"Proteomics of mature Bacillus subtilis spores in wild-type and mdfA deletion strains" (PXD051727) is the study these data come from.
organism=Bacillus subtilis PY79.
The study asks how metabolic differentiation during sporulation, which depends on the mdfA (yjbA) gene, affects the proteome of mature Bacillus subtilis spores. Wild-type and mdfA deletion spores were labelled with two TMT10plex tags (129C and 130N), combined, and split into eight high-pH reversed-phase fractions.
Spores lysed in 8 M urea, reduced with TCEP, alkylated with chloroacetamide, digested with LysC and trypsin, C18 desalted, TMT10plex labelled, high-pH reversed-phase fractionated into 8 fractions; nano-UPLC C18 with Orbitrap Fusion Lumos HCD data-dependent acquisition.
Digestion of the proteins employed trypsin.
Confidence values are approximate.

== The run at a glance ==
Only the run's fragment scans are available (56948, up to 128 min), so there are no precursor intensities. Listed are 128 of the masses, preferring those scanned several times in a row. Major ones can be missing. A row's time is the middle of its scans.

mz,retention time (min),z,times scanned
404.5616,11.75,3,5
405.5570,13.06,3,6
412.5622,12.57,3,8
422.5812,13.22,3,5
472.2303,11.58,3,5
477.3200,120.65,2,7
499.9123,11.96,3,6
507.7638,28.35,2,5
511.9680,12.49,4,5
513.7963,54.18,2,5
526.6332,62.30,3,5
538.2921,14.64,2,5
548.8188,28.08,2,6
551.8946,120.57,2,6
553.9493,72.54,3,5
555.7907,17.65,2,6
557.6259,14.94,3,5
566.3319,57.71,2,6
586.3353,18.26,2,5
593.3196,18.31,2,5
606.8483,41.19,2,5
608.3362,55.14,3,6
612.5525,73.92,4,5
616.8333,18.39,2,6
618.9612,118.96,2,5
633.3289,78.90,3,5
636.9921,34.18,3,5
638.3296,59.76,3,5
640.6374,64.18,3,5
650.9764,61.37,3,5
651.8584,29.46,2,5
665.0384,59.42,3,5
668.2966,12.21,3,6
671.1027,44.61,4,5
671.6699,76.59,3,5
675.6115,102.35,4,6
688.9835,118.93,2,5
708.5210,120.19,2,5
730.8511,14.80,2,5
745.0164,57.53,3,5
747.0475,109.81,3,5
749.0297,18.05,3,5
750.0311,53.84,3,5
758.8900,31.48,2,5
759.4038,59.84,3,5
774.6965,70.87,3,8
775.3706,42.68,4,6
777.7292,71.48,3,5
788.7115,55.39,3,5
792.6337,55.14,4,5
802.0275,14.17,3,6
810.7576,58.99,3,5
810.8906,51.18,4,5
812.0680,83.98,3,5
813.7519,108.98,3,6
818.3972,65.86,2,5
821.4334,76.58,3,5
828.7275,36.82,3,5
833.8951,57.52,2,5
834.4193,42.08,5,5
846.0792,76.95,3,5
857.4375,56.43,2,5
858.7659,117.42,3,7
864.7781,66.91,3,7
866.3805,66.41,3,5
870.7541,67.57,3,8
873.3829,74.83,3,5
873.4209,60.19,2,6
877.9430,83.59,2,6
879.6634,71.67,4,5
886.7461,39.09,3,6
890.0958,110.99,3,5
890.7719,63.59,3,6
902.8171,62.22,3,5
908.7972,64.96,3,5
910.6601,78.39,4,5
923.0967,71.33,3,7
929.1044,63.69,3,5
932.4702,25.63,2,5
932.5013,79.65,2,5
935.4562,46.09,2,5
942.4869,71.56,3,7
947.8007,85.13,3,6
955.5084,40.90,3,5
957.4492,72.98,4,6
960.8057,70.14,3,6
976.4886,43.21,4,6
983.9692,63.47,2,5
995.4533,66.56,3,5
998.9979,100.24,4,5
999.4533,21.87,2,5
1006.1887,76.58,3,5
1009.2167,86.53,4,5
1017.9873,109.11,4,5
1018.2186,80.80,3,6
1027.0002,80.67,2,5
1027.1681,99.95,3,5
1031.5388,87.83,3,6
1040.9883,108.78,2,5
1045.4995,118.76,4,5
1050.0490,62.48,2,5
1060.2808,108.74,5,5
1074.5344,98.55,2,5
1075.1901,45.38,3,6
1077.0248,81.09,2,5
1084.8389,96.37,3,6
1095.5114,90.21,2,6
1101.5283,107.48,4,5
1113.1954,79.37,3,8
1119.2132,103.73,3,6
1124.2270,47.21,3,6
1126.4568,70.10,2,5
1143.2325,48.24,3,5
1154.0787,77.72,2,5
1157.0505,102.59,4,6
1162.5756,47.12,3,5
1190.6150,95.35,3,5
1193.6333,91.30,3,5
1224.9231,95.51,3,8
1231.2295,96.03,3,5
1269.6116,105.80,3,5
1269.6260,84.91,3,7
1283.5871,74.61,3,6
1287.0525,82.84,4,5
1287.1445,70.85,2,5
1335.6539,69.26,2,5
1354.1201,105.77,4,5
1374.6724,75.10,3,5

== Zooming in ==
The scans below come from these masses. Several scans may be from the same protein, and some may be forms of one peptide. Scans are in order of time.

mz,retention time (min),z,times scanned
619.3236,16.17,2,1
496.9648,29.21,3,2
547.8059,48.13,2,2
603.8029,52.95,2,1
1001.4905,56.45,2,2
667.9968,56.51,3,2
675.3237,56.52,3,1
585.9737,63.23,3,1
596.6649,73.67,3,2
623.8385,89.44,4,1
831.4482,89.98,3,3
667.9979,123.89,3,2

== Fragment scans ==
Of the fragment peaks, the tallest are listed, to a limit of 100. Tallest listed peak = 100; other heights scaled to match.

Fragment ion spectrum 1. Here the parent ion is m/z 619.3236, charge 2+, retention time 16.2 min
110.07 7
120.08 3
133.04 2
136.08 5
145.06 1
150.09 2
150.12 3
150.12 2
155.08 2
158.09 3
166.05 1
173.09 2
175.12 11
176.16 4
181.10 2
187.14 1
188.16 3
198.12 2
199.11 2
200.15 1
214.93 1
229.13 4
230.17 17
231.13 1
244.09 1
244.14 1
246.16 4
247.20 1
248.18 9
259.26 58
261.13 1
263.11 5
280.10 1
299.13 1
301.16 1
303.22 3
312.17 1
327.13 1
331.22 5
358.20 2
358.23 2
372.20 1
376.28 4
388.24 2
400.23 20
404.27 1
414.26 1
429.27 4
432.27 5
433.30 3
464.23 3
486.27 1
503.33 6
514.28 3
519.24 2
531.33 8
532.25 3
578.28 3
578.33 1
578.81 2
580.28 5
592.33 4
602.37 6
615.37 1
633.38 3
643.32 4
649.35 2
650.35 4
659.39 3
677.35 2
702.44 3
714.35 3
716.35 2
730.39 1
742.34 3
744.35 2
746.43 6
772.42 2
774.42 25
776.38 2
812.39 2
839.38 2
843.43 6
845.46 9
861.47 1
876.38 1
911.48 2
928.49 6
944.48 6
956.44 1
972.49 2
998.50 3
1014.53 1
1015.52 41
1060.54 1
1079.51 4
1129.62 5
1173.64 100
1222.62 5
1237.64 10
Proposed peptide: (tmt)-TTVAGDAM(ox)AR
Certainty: 99%
Also possible: none
Annotation: 175.12 -> y_1, 246.16 -> y_2, 464.23 -> y_4, 331.22 -> b_1, 432.27 -> b_2, 531.33 -> b_3, 602.37 -> b_4, 659.39 -> b_5, 774.42 -> b_6, 845.46 -> b_7, 158.09 -> y_1-NH3, 229.13 -> y_2-NH3, 400.23 -> y_4-CH4SO, 643.32 -> y_7-CH4SO, 843.43 -> y_9-CH4SO, 414.26 -> b_2-H2O, 928.49 -> b_8-CH4SO, 303.22 -> a_1, 404.27 -> a_2, 746.43 -> a_6, 1237.64 -> parent, 230.17 -> intact tag

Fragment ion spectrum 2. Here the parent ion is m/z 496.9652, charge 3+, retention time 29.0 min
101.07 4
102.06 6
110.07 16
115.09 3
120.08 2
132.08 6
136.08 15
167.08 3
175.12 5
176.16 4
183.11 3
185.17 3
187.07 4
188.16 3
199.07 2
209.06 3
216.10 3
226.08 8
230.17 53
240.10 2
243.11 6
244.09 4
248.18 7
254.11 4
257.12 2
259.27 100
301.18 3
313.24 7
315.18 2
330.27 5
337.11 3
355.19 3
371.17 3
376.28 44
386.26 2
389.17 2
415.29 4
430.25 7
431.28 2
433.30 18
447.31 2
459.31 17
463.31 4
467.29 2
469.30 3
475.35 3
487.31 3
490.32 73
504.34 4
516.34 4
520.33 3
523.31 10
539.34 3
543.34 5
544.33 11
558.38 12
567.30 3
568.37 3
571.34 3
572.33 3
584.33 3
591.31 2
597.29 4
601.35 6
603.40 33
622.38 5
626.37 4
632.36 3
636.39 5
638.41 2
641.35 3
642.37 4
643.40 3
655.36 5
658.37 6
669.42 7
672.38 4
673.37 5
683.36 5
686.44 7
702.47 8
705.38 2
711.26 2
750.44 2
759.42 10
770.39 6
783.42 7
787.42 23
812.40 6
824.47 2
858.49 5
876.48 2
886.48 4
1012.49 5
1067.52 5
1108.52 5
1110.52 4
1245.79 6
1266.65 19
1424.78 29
Proposed peptide: NEK(tmt)GEVIGGK(tmt)
Certainty: 99%
Also possible: none
Annotation: 376.28 -> y_1, 433.30 -> y_2, 490.32 -> y_3, 603.40 -> y_4, 702.47 -> y_5, 1245.79 -> y_8, 244.09 -> b_2, 601.35 -> b_3, 301.18 -> b_3^2, 658.37 -> b_4, 787.42 -> b_5, 886.48 -> b_6, 415.29 -> y_2-H2O, 226.08 -> b_2-H2O, 584.33 -> b_3-NH3, 641.35 -> b_4-NH3, 770.39 -> b_5-NH3, 216.10 -> a_2, 759.42 -> a_5, 858.49 -> a_6, 544.33 -> int. EK(tmt)G, 643.40 -> int. K(tmt)GEV, 673.37 -> int. EK(tmt)GE, 102.06 -> Imm-E, 230.17 -> intact tag

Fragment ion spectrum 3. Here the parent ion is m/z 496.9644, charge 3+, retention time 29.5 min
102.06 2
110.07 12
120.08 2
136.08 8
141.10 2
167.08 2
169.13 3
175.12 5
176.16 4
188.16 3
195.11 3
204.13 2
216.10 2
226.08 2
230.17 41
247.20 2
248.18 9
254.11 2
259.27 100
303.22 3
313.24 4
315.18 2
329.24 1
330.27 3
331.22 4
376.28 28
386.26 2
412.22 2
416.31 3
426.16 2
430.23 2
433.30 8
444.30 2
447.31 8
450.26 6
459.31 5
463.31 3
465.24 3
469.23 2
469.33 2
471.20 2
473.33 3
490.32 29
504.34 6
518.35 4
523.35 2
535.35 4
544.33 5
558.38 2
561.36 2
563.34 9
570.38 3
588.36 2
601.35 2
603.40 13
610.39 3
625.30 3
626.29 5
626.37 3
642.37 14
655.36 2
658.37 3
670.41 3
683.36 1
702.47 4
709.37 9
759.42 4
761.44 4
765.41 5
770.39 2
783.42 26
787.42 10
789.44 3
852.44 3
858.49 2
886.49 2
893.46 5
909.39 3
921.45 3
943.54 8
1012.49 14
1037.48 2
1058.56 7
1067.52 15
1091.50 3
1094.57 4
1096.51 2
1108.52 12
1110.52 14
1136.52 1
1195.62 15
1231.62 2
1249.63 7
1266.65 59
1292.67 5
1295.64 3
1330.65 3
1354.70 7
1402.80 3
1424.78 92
The same precursor as scan 2. The peaks in common include that scan's b_4, b_5, b_6, y_1, y_2, y_3, y_4 and y_5.
Proposed peptide: NEK(tmt)GEVIGGK(tmt)
Certainty: 90%
Also possible: none
Annotation: 376.28 -> y_1, 433.30 -> y_2, 490.32 -> y_3, 603.40 -> y_4, 702.47 -> y_5, 601.35 -> b_3, 658.37 -> b_4, 787.42 -> b_5, 886.49 -> b_6, 226.08 -> b_2-H2O, 770.39 -> b_5-NH3, 216.10 -> a_2, 759.42 -> a_5, 858.49 -> a_6, 102.06 -> Imm-E, 230.17 -> intact tag

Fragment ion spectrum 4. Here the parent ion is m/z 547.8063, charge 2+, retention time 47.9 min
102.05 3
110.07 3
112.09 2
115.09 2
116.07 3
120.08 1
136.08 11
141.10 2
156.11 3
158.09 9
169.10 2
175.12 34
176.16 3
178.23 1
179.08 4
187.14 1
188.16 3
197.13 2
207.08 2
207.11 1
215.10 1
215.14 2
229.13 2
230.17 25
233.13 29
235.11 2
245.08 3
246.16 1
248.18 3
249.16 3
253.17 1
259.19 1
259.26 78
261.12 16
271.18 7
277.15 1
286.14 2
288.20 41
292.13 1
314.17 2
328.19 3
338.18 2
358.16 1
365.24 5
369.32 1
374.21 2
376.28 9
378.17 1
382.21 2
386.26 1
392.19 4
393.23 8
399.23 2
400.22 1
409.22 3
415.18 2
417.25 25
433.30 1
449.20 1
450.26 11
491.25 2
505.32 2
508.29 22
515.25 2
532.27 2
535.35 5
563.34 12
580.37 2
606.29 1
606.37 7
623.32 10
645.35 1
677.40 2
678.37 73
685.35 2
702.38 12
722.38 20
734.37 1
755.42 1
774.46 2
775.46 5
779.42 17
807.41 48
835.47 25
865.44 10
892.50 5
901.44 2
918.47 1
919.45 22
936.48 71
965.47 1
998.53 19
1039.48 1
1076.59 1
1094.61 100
Proposed peptide: (tmt)-YGLDELR
Certainty: 99%
Also possible: none
Annotation: 175.12 -> y_1, 288.20 -> y_2, 417.25 -> y_3, 532.27 -> y_4, 645.35 -> y_5, 702.38 -> y_6, 393.23 -> b_1, 450.26 -> b_2, 563.34 -> b_3, 678.37 -> b_4, 807.41 -> b_5, 158.09 -> y_1-NH3, 271.18 -> y_2-NH3, 399.23 -> y_3-H2O, 400.22 -> y_3-NH3, 515.25 -> y_4-NH3, 685.35 -> y_6-NH3, 365.24 -> a_1, 535.35 -> a_3, 779.42 -> a_5, 1094.61 -> parent, 286.14 -> int. GLD, 358.16 -> int. LDE, 415.18 -> int. GLDE, 102.05 -> Imm-E, 112.09 -> Imm-R-NH3, 136.08 -> Imm-Y, 230.17 -> intact tag

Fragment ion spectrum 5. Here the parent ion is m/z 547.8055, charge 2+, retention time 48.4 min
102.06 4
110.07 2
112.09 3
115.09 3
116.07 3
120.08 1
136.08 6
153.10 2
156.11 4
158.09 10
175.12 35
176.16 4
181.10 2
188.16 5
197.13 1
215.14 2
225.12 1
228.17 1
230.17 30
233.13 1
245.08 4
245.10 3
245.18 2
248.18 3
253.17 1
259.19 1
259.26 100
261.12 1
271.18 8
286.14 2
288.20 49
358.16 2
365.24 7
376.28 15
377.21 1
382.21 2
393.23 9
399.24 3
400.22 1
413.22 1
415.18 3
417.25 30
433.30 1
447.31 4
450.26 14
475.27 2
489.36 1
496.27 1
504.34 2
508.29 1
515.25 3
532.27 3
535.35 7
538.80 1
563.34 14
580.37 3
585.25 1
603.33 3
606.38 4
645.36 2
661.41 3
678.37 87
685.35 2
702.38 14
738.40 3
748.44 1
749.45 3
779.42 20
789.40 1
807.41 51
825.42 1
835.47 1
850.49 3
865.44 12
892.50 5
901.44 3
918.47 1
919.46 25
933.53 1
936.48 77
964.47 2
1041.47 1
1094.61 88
Same precursor as scan 4. The peaks in common include that scan's b_4, b_5, y_1, y_2, y_3, y_4, y_5 and y_6.
Proposed peptide: (tmt)-YGLDELR
Certainty: 99%
Also possible: none
Annotation: 175.12 -> y_1, 288.20 -> y_2, 417.25 -> y_3, 532.27 -> y_4, 645.36 -> y_5, 702.38 -> y_6, 393.23 -> b_1, 450.26 -> b_2, 563.34 -> b_3, 678.37 -> b_4, 807.41 -> b_5, 158.09 -> y_1-NH3, 271.18 -> y_2-NH3, 399.24 -> y_3-H2O, 400.22 -> y_3-NH3, 515.25 -> y_4-NH3, 685.35 -> y_6-NH3, 789.40 -> b_5-H2O, 365.24 -> a_1, 535.35 -> a_3, 779.42 -> a_5, 538.80 -> parent-H2O^2, 1094.61 -> parent, 245.08 -> int. DE, 286.14 -> int. GLD, 358.16 -> int. LDE, 415.18 -> int. GLDE, 102.06 -> Imm-E, 112.09 -> Imm-R-NH3, 136.08 -> Imm-Y, 230.17 -> intact tag

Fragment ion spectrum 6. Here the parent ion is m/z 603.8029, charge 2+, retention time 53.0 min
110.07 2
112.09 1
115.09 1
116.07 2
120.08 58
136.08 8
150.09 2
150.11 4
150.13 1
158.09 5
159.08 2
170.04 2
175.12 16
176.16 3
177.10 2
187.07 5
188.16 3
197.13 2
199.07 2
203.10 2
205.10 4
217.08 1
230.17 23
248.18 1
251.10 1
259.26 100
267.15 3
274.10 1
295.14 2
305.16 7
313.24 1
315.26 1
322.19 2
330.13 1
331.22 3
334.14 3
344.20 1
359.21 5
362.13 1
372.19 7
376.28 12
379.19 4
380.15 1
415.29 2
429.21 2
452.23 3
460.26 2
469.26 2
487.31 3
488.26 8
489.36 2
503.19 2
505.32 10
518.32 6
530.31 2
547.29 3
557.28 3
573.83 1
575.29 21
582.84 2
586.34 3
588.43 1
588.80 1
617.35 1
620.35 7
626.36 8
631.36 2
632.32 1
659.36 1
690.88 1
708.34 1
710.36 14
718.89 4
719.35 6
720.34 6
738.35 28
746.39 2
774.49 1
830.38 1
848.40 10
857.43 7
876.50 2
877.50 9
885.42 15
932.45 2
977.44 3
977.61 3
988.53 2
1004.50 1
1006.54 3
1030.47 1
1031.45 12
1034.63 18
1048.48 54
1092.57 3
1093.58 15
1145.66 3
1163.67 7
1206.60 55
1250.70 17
Proposed peptide: (tmt)-EESYFFR
Certainty: 99%
Also possible: none
Annotation: 175.12 -> y_1, 322.19 -> y_2, 469.26 -> y_3, 632.32 -> y_4, 719.35 -> y_5, 848.40 -> y_6, 359.21 -> b_1, 488.26 -> b_2, 575.29 -> b_3, 738.35 -> b_4, 885.42 -> b_5, 158.09 -> y_1-NH3, 305.16 -> y_2-NH3, 452.23 -> y_3-NH3, 830.38 -> y_6-H2O, 557.28 -> b_3-H2O, 720.34 -> b_4-H2O, 331.22 -> a_1, 460.26 -> a_2, 547.29 -> a_3, 710.36 -> a_4, 857.43 -> a_5, 1206.60 -> parent, 362.13 -> int. ESY-H2O, 380.15 -> int. ESY, 112.09 -> Imm-R-NH3, 120.08 -> Imm-F, 136.08 -> Imm-Y, 230.17 -> intact tag

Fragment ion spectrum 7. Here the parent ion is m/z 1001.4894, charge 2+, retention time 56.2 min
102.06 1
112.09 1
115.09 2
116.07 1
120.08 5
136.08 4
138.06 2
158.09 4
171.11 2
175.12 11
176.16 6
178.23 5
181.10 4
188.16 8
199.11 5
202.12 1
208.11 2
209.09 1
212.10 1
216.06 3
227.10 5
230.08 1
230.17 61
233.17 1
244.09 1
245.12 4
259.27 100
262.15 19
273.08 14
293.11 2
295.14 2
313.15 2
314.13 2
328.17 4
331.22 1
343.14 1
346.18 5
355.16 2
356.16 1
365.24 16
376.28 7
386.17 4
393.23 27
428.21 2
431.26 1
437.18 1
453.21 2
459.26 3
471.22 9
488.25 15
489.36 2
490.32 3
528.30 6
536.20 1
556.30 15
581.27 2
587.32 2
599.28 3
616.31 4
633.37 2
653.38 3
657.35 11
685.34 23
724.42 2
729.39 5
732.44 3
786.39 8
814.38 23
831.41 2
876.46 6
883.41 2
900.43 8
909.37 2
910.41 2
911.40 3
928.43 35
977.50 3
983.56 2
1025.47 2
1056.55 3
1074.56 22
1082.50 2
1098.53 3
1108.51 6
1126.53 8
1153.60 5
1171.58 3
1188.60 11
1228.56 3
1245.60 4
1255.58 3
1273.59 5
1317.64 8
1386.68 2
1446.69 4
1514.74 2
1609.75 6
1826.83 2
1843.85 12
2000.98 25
Proposed peptide: (tmt)-YYEENPTFIQPESR
Certainty: 99%
Also possible: none
Annotation: 175.12 -> y_1, 262.15 -> y_2, 488.25 -> y_4, 616.31 -> y_5, 729.39 -> y_6, 876.46 -> y_7, 977.50 -> y_8, 1074.56 -> y_9, 1188.60 -> y_10, 1317.64 -> y_11, 1446.69 -> y_12, 1609.75 -> y_13, 393.23 -> b_1, 556.30 -> b_2, 685.34 -> b_3, 814.38 -> b_4, 928.43 -> b_5, 1025.47 -> b_6, 1126.53 -> b_7, 1273.59 -> b_8, 1386.68 -> b_9, 1514.74 -> b_10, 158.09 -> y_1-NH3, 245.12 -> y_2-NH3, 471.22 -> y_4-NH3, 599.28 -> y_5-NH3, 1056.55 -> y_9-H2O, 1171.58 -> y_10-NH3, 910.41 -> b_5-H2O, 911.40 -> b_5-NH3, 1108.51 -> b_7-H2O, 1255.58 -> b_8-H2O, 365.24 -> a_1, 528.30 -> a_2, 657.35 -> a_3, 786.39 -> a_4, 900.43 -> a_5, 1098.53 -> a_7, 1245.60 -> a_8, 171.11 -> int. PT-CO, 181.10 -> int. PT-H2O, 199.11 -> int. PT, 209.09 -> int. PE-H2O, 212.10 -> int. NP, 227.10 -> int. PE, 244.09 -> int. EN, 293.11 -> int. YE, 295.14 -> int. NPT-H2O, 313.15 -> int. NPT, 314.13 -> int. PES, 328.17 -> int. PTF-H2O, 346.18 -> int. PTF, 355.16 -> int. QPE, 459.26 -> int. PTFI, 536.20 -> int. YEEN, 587.32 -> int. PTFIQ, 102.06 -> Imm-E, 112.09 -> Imm-R-NH3, 120.08 -> Imm-F, 136.08 -> Imm-Y, 230.17 -> intact tag

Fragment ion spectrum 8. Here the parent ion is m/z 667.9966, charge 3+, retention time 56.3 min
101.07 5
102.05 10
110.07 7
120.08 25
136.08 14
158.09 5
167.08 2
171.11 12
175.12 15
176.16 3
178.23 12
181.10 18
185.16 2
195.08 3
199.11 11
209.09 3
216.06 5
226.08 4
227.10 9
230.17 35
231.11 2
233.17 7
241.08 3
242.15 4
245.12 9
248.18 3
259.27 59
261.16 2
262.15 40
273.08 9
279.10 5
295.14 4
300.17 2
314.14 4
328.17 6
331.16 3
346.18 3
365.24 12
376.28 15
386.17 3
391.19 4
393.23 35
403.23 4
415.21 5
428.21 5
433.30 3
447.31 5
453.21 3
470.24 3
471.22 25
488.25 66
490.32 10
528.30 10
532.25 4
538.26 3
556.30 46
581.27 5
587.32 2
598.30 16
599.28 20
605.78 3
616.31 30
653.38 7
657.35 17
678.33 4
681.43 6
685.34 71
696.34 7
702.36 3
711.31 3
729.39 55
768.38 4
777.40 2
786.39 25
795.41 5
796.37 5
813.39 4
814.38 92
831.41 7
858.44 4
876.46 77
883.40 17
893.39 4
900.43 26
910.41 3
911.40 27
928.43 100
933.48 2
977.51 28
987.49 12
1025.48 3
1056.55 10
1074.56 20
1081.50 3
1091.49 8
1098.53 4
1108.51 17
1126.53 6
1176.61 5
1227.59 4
Same neutral mass as scan 7, in a different charge state and at about the same time. Recurring here: that scan's y_1, y_2, y_4, y_5, y_6, y_7, y_8 and y_9.
Proposed peptide: (tmt)-YYEENPTFIQPESR
Certainty: 99%
Also possible: none
Annotation: 175.12 -> y_1, 262.15 -> y_2, 391.19 -> y_3, 488.25 -> y_4, 616.31 -> y_5, 729.39 -> y_6, 876.46 -> y_7, 977.51 -> y_8, 1074.56 -> y_9, 393.23 -> b_1, 556.30 -> b_2, 685.34 -> b_3, 814.38 -> b_4, 928.43 -> b_5, 1025.48 -> b_6, 1126.53 -> b_7, 158.09 -> y_1-NH3, 245.12 -> y_2-NH3, 470.24 -> y_4-H2O, 471.22 -> y_4-NH3, 598.30 -> y_5-H2O, 599.28 -> y_5-NH3, 858.44 -> y_7-H2O, 1056.55 -> y_9-H2O, 796.37 -> b_4-H2O, 910.41 -> b_5-H2O, 911.40 -> b_5-NH3, 1108.51 -> b_7-H2O, 365.24 -> a_1, 528.30 -> a_2, 657.35 -> a_3, 786.39 -> a_4, 900.43 -> a_5, 1098.53 -> a_7, 171.11 -> int. PT-CO, 181.10 -> int. PT-H2O, 199.11 -> int. PT, 209.09 -> int. PE-H2O, 227.10 -> int. PE, 233.17 -> int. FI-CO, 242.15 -> int. IQ, 261.16 -> int. FI, 314.14 -> int. PES, 328.17 -> int. PTF-H2O, 346.18 -> int. PTF, 587.32 -> int. PTFIQ, 101.07 -> Imm-Q, 102.05 -> Imm-E, 120.08 -> Imm-F, 136.08 -> Imm-Y, 230.17 -> intact tag

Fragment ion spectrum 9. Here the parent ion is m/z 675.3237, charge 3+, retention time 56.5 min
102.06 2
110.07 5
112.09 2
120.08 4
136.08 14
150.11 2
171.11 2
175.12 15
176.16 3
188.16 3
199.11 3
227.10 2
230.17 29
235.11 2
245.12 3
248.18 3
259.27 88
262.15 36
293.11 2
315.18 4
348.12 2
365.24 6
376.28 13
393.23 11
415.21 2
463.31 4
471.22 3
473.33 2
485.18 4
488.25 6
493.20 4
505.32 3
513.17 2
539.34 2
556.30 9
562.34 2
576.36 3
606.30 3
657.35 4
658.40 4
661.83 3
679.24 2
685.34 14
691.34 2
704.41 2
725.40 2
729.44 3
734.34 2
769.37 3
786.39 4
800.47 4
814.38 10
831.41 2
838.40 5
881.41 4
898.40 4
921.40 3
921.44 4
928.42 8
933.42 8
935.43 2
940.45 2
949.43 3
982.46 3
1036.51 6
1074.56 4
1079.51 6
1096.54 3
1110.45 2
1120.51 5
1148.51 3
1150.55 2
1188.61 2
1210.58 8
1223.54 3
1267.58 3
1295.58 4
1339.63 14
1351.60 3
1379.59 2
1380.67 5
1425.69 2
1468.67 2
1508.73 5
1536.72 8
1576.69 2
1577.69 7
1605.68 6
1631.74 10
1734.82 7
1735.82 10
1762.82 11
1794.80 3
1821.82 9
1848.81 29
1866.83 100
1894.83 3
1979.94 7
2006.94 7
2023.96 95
Proposed peptide: unknown

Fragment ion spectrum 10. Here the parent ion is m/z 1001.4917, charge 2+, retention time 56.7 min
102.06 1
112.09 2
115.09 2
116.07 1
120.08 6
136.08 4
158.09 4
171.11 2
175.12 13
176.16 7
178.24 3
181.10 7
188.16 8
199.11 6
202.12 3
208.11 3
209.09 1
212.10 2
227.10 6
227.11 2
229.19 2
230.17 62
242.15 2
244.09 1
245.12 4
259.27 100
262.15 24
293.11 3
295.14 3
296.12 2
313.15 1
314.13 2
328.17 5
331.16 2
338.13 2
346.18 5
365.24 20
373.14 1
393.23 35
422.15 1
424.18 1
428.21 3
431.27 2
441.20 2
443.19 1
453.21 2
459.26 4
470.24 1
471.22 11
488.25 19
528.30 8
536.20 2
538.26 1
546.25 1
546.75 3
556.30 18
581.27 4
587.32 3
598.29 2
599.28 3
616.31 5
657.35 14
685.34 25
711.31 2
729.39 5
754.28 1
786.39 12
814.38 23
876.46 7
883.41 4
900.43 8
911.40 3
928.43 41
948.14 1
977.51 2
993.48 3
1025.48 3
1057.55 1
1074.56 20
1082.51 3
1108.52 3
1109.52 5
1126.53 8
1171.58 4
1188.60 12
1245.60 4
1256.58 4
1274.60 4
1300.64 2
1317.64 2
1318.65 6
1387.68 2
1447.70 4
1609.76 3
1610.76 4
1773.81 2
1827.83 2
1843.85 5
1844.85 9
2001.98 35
Same neutral mass as scan 8, at another charge and at about the same time. Shared peaks include scan 8's y_1, y_2, y_4, y_5, y_6, y_7, y_8 and y_9.
Proposed peptide: (tmt)-YYEENPTFIQPESR
Certainty: 99%
Also possible: none
Annotation: 175.12 -> y_1, 262.15 -> y_2, 488.25 -> y_4, 616.31 -> y_5, 729.39 -> y_6, 876.46 -> y_7, 977.51 -> y_8, 1074.56 -> y_9, 1188.60 -> y_10, 1317.64 -> y_11, 1609.76 -> y_13, 393.23 -> b_1, 556.30 -> b_2, 685.34 -> b_3, 814.38 -> b_4, 928.43 -> b_5, 1025.48 -> b_6, 1126.53 -> b_7, 158.09 -> y_1-NH3, 245.12 -> y_2-NH3, 470.24 -> y_4-H2O, 471.22 -> y_4-NH3, 598.29 -> y_5-H2O, 599.28 -> y_5-NH3, 1171.58 -> y_10-NH3, 911.40 -> b_5-NH3, 1108.52 -> b_7-H2O, 1256.58 -> b_8-NH3, 365.24 -> a_1, 528.30 -> a_2, 657.35 -> a_3, 786.39 -> a_4, 900.43 -> a_5, 2001.98 -> parent, 171.11 -> int. PT-CO, 181.10 -> int. PT-H2O, 199.11 -> int. PT, 209.09 -> int. PE-H2O, 212.10 -> int. NP, 227.10 -> int. PE, 242.15 -> int. IQ, 244.09 -> int. EN, 293.11 -> int. YE, 295.14 -> int. NPT-H2O, 296.12 -> int. PES-H2O, 313.15 -> int. NPT, 314.13 -> int. PES, 328.17 -> int. PTF-H2O, 346.18 -> int. PTF, 373.14 -> int. EEN, 422.15 -> int. YEE, 459.26 -> int. PTFI, 536.20 -> int. YEEN, 587.32 -> int. PTFIQ, 102.06 -> Imm-E, 112.09 -> Imm-R-NH3, 120.08 -> Imm-F, 136.08 -> Imm-Y, 230.17 -> intact tag, 1610.76 -> y_13 iso1

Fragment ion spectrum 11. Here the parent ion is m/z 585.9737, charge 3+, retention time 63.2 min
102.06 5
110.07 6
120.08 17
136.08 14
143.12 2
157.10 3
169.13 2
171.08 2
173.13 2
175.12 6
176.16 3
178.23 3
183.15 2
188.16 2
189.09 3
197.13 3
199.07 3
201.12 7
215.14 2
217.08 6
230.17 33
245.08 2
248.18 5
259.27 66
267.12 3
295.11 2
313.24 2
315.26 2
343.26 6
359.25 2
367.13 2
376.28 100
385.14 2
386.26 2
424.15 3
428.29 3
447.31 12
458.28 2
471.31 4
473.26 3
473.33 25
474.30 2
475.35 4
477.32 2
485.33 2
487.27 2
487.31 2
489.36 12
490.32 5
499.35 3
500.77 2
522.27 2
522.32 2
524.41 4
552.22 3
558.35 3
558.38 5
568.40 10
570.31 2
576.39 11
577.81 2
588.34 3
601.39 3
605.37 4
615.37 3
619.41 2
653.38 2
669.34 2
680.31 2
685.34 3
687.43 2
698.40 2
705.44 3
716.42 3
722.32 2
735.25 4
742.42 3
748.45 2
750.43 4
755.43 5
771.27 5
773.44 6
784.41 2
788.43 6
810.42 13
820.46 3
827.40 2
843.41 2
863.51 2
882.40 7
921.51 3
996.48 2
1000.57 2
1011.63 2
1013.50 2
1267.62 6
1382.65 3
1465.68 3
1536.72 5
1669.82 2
Proposed peptide: M(ox)FEQLGITDESLK(tmt)
Certainty: 99%
Also possible: none
Annotation: 376.28 -> y_1, 489.36 -> y_2, 576.39 -> y_3, 705.44 -> y_4, 820.46 -> y_5, 921.51 -> y_6, 295.11 -> b_2, 424.15 -> b_3, 552.22 -> b_4, 722.32 -> b_6, 359.25 -> y_1-NH3, 558.38 -> y_3-H2O, 687.43 -> y_4-H2O, 267.12 -> a_2, 102.06 -> Imm-E, 120.08 -> Imm-F, 230.17 -> intact tag

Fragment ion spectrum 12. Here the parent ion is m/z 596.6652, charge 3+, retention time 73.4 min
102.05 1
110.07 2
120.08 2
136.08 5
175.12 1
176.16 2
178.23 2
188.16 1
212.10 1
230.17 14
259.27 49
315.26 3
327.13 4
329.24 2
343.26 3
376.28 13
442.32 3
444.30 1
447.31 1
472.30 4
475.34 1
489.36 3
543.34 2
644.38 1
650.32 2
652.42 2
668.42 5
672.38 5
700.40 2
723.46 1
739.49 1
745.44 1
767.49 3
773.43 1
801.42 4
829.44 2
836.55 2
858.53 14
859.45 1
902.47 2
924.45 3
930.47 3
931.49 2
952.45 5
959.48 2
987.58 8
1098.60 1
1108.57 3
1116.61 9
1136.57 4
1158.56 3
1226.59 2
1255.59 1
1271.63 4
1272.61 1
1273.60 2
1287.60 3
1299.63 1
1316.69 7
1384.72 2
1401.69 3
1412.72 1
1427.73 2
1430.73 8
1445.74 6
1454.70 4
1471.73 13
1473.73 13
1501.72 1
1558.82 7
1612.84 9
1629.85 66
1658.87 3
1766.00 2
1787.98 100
Proposed peptide: (tmt)-LEAEEEIAYIK(tmt) and a sodium ion in place of a proton (+21.982 Da), position not fixed by the fragments
Certainty: 45%
Also possible: (tmt)-IEAEEEIAYIK(tmt) plus a sodium ion in place of a proton (+21.982 Da), site not determined (prob. 45%)
These differ only by I and L, which have the same mass.
Annotation for the leading candidate: 376.28 -> y_1, 489.36 -> y_2, 652.42 -> y_3, 723.46 -> y_4, 836.55 -> y_5, 987.58 -> y_6, 1116.61 -> y_7, 1316.69 -> y_9, 1445.74 -> y_10, 343.26 -> b_1, 472.30 -> b_2, 543.34 -> b_3, 672.38 -> b_4, 801.42 -> b_5, 952.45 -> b_6, 1136.57 -> b_8, 1299.63 -> b_9, 1412.72 -> b_10, 1098.60 -> y_7-H2O, 1427.73 -> y_10-H2O, 315.26 -> a_1, 444.30 -> a_2, 644.38 -> a_4, 773.43 -> a_5, 924.45 -> a_6, 1108.57 -> a_8, 1384.72 -> a_10, 1787.98 -> parent, 102.05 -> Imm-E, 136.08 -> Imm-Y, 230.17 -> intact tag

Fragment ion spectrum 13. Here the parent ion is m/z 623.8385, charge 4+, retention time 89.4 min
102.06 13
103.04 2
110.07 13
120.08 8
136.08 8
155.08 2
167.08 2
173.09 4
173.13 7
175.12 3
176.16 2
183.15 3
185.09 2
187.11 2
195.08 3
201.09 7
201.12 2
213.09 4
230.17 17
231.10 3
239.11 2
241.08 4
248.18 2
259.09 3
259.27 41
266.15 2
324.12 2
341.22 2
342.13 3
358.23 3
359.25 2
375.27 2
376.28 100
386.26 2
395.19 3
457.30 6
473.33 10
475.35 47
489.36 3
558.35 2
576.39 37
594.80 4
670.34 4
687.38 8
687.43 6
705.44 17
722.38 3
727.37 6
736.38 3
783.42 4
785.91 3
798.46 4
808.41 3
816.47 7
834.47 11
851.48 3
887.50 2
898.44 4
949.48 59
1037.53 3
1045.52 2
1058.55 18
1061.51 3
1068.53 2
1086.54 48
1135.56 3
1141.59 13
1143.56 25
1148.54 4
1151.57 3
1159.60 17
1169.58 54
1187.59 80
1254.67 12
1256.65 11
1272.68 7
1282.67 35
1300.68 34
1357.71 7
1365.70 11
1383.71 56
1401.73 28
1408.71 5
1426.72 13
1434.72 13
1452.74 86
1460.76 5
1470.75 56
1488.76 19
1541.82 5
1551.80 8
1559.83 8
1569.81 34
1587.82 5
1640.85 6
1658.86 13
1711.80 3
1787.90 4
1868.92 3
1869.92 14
Proposed peptide: (tmt)-GAVTEFDHTLTSVAEETVK(tmt)
Certainty: 99%
Also possible: none
Annotation: 376.28 -> y_1, 475.35 -> y_2, 576.39 -> y_3, 705.44 -> y_4, 358.23 -> b_2, 457.30 -> b_3, 558.35 -> b_4, 687.38 -> b_5, 949.48 -> b_7, 1086.54 -> b_8, 1187.59 -> b_9, 1300.68 -> b_10, 1401.73 -> b_11, 1488.76 -> b_12, 1587.82 -> b_13, 1658.86 -> b_14, 1787.90 -> b_15, 359.25 -> y_1-NH3, 687.43 -> y_4-H2O, 816.47 -> y_5-H2O, 887.50 -> y_6-H2O, 1068.53 -> b_8-H2O, 1169.58 -> b_9-H2O, 1282.67 -> b_10-H2O, 1383.71 -> b_11-H2O, 1470.75 -> b_12-H2O, 1569.81 -> b_13-H2O, 1640.85 -> b_14-H2O, 1058.55 -> a_8, 1159.60 -> a_9, 1272.68 -> a_10, 1460.76 -> a_12, 1559.83 -> a_13, 173.09 -> int. AE-CO, 173.13 -> int. VT-CO, 187.11 -> int. SV, 201.09 -> int. AE, 201.12 -> int. VT, 213.09 -> int. TE-H2O, 231.10 -> int. TE, 239.11 -> int. HT, 241.08 -> int. EE-H2O, 259.09 -> int. EE, 102.06 -> Imm-E, 110.07 -> Imm-H, 120.08 -> Imm-F, 230.17 -> intact tag

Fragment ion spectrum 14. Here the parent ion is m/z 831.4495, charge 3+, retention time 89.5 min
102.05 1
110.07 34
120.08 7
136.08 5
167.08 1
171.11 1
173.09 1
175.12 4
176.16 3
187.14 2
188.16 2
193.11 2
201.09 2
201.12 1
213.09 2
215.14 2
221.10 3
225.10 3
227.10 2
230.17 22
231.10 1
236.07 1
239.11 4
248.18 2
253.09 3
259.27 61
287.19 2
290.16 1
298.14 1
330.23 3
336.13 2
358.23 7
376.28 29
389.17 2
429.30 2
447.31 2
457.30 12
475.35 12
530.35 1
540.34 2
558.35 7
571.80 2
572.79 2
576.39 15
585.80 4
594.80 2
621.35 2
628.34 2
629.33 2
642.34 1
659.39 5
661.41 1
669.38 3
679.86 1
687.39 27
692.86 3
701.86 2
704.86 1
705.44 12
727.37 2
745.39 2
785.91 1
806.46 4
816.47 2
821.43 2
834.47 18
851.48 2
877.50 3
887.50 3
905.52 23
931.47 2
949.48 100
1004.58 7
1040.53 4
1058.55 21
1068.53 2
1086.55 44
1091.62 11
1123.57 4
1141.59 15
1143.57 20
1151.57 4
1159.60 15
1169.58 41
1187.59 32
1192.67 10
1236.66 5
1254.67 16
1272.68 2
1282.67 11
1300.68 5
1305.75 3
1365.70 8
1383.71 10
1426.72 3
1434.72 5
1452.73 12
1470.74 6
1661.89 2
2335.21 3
Same neutral mass as scan 13, in a different charge state and at about the same time. Recurring here: that scan's b_7, b_8, b_9, b_10, y_1, y_2, y_3 and y_4.
Proposed peptide: (tmt)-GAVTEFDHTLTSVAEETVK(tmt)
Certainty: 99%
Also possible: none
Annotation: 376.28 -> y_1, 475.35 -> y_2, 576.39 -> y_3, 705.44 -> y_4, 905.52 -> y_6, 1004.58 -> y_7, 1091.62 -> y_8, 1192.67 -> y_9, 1305.75 -> y_10, 287.19 -> b_1, 358.23 -> b_2, 457.30 -> b_3, 558.35 -> b_4, 687.39 -> b_5, 949.48 -> b_7, 1086.55 -> b_8, 1187.59 -> b_9, 1300.68 -> b_10, 816.47 -> y_5-H2O, 887.50 -> y_6-H2O, 821.43 -> y_13-NH3^2, 540.34 -> b_4-H2O, 669.38 -> b_5-H2O, 931.47 -> b_7-H2O, 1068.53 -> b_8-H2O, 1169.58 -> b_9-H2O, 1282.67 -> b_10-H2O, 1383.71 -> b_11-H2O, 1470.74 -> b_12-H2O, 330.23 -> a_2, 429.30 -> a_3, 530.35 -> a_4, 659.39 -> a_5, 1058.55 -> a_8, 1159.60 -> a_9, 1272.68 -> a_10, 171.11 -> int. AV, 173.09 -> int. AE-CO, 187.14 -> int. TL-CO, 201.09 -> int. AE, 201.12 -> int. VT, 213.09 -> int. TE-H2O, 215.14 -> int. TL, 221.10 -> int. HT-H2O, 225.10 -> int. DH-CO, 231.10 -> int. TE, 239.11 -> int. HT, 253.09 -> int. DH, 102.05 -> Imm-E, 110.07 -> Imm-H, 120.08 -> Imm-F, 230.17 -> intact tag

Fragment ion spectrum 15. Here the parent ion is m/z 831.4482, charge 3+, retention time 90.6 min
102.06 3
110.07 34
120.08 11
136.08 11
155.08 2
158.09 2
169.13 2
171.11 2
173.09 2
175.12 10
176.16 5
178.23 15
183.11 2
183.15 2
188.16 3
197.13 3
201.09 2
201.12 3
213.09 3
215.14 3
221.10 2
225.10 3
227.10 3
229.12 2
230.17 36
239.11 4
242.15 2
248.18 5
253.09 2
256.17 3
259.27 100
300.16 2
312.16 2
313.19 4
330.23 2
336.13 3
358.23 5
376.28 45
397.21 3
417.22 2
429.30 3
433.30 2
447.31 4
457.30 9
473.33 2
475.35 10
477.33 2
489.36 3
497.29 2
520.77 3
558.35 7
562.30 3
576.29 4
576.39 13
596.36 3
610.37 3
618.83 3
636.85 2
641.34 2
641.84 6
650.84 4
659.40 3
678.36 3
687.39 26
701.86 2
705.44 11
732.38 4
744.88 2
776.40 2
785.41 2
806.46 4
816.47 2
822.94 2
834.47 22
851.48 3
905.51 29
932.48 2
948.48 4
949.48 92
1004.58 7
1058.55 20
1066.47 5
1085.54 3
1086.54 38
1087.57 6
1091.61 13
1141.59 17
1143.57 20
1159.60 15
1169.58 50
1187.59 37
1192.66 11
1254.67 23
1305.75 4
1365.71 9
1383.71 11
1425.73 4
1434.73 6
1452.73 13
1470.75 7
The same neutral mass as scan 13, in a different charge state. Recurring here: scan 13's b_5, b_7, b_8, b_9, y_1, y_2, y_3 and y_4.
Proposed peptide: (tmt)-GAVTEFDHTLTSVAEETVK(tmt)
Certainty: 99%
Also possible: none
Annotation: 376.28 -> y_1, 475.35 -> y_2, 576.39 -> y_3, 705.44 -> y_4, 905.51 -> y_6, 1004.58 -> y_7, 1091.61 -> y_8, 1192.66 -> y_9, 1305.75 -> y_10, 358.23 -> b_2, 457.30 -> b_3, 558.35 -> b_4, 687.39 -> b_5, 949.48 -> b_7, 1086.54 -> b_8, 1187.59 -> b_9, 650.84 -> b_10^2, 744.88 -> b_12^2, 816.47 -> y_5-H2O, 1169.58 -> b_9-H2O, 641.84 -> b_10-H2O^2, 1383.71 -> b_11-H2O, 1470.75 -> b_12-H2O, 785.41 -> b_13-H2O^2, 330.23 -> a_2, 429.30 -> a_3, 659.40 -> a_5, 1058.55 -> a_8, 1159.60 -> a_9, 171.11 -> int. AV, 173.09 -> int. AE-CO, 183.11 -> int. VT-H2O, 197.13 -> int. TL-H2O, 201.09 -> int. AE, 201.12 -> int. VT, 215.14 -> int. TL, 221.10 -> int. HT-H2O, 225.10 -> int. DH-CO, 239.11 -> int. HT, 253.09 -> int. DH, 300.16 -> int. VAE, 102.06 -> Imm-E, 110.07 -> Imm-H, 120.08 -> Imm-F, 230.17 -> intact tag

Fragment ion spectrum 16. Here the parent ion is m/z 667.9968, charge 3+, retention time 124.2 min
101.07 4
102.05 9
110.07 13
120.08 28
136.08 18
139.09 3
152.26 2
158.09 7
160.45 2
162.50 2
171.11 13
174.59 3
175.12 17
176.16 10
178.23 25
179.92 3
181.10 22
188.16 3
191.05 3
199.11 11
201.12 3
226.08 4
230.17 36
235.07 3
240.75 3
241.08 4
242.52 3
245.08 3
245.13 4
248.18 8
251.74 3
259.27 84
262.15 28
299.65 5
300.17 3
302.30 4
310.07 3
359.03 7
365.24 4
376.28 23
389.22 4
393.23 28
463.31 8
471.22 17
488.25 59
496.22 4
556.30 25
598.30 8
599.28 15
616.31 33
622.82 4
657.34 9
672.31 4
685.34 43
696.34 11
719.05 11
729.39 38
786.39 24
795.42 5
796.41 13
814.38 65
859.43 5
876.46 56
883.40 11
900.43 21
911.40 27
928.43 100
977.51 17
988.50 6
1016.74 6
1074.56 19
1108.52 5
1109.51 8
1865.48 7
The same neutral mass as scan 10, at another charge, but 67 min later. The peaks in common include scan 10's y_1, y_2, y_4, y_5, y_6, y_7, y_8 and y_9.
Proposed peptide: (tmt)-YYEENPTFIQPESR
Certainty: 99%
Also possible: none
Annotation: 175.12 -> y_1, 262.15 -> y_2, 488.25 -> y_4, 616.31 -> y_5, 729.39 -> y_6, 876.46 -> y_7, 977.51 -> y_8, 1074.56 -> y_9, 393.23 -> b_1, 556.30 -> b_2, 685.34 -> b_3, 814.38 -> b_4, 928.43 -> b_5, 158.09 -> y_1-NH3, 245.13 -> y_2-NH3, 471.22 -> y_4-NH3, 598.30 -> y_5-H2O, 599.28 -> y_5-NH3, 299.65 -> y_5-H2O^2, 859.43 -> y_7-NH3, 911.40 -> b_5-NH3, 1108.52 -> b_7-H2O, 365.24 -> a_1, 657.34 -> a_3, 786.39 -> a_4, 900.43 -> a_5, 171.11 -> int. PT-CO, 181.10 -> int. PT-H2O, 199.11 -> int. PT, 389.22 -> int. FIQ, 101.07 -> Imm-Q, 102.05 -> Imm-E, 120.08 -> Imm-F, 136.08 -> Imm-Y, 230.17 -> intact tag

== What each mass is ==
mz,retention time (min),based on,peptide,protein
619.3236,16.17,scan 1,(tmt)-TTVAGDAM(ox)AR,metG
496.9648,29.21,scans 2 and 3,NEK(tmt)GEVIGGK(tmt),metG
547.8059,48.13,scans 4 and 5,(tmt)-YGLDELR,metG
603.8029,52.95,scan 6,(tmt)-EESYFFR,metG
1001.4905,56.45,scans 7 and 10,(tmt)-YYEENPTFIQPESR,metG
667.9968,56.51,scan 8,(tmt)-YYEENPTFIQPESR,metG
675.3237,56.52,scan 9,unlabelled,-
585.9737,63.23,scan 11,M(ox)FEQLGITDESLK(tmt),metG
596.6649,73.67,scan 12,(tmt)-LEAEEEIAYIK(tmt) with a sodium ion in place of a proton (+21.982 Da) (unlocalised) (I or L uncertain),metG
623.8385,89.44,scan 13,(tmt)-GAVTEFDHTLTSVAEETVK(tmt),metG
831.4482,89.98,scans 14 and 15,(tmt)-GAVTEFDHTLTSVAEETVK(tmt),metG
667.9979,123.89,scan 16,(tmt)-YYEENPTFIQPESR,metG

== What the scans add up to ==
- Scans 1, 2, 3, 4, 5, 6, 7, 8, 10, 11, 12, 13, 14, 15 and 16: 8 peptides of Methionine--tRNA ligase (metG, P37465). These scans cover residues 28-37, 148-157, 170-176, 187-200, 329-335, 391-409, 485-497 and 523-533 of its 664 residues.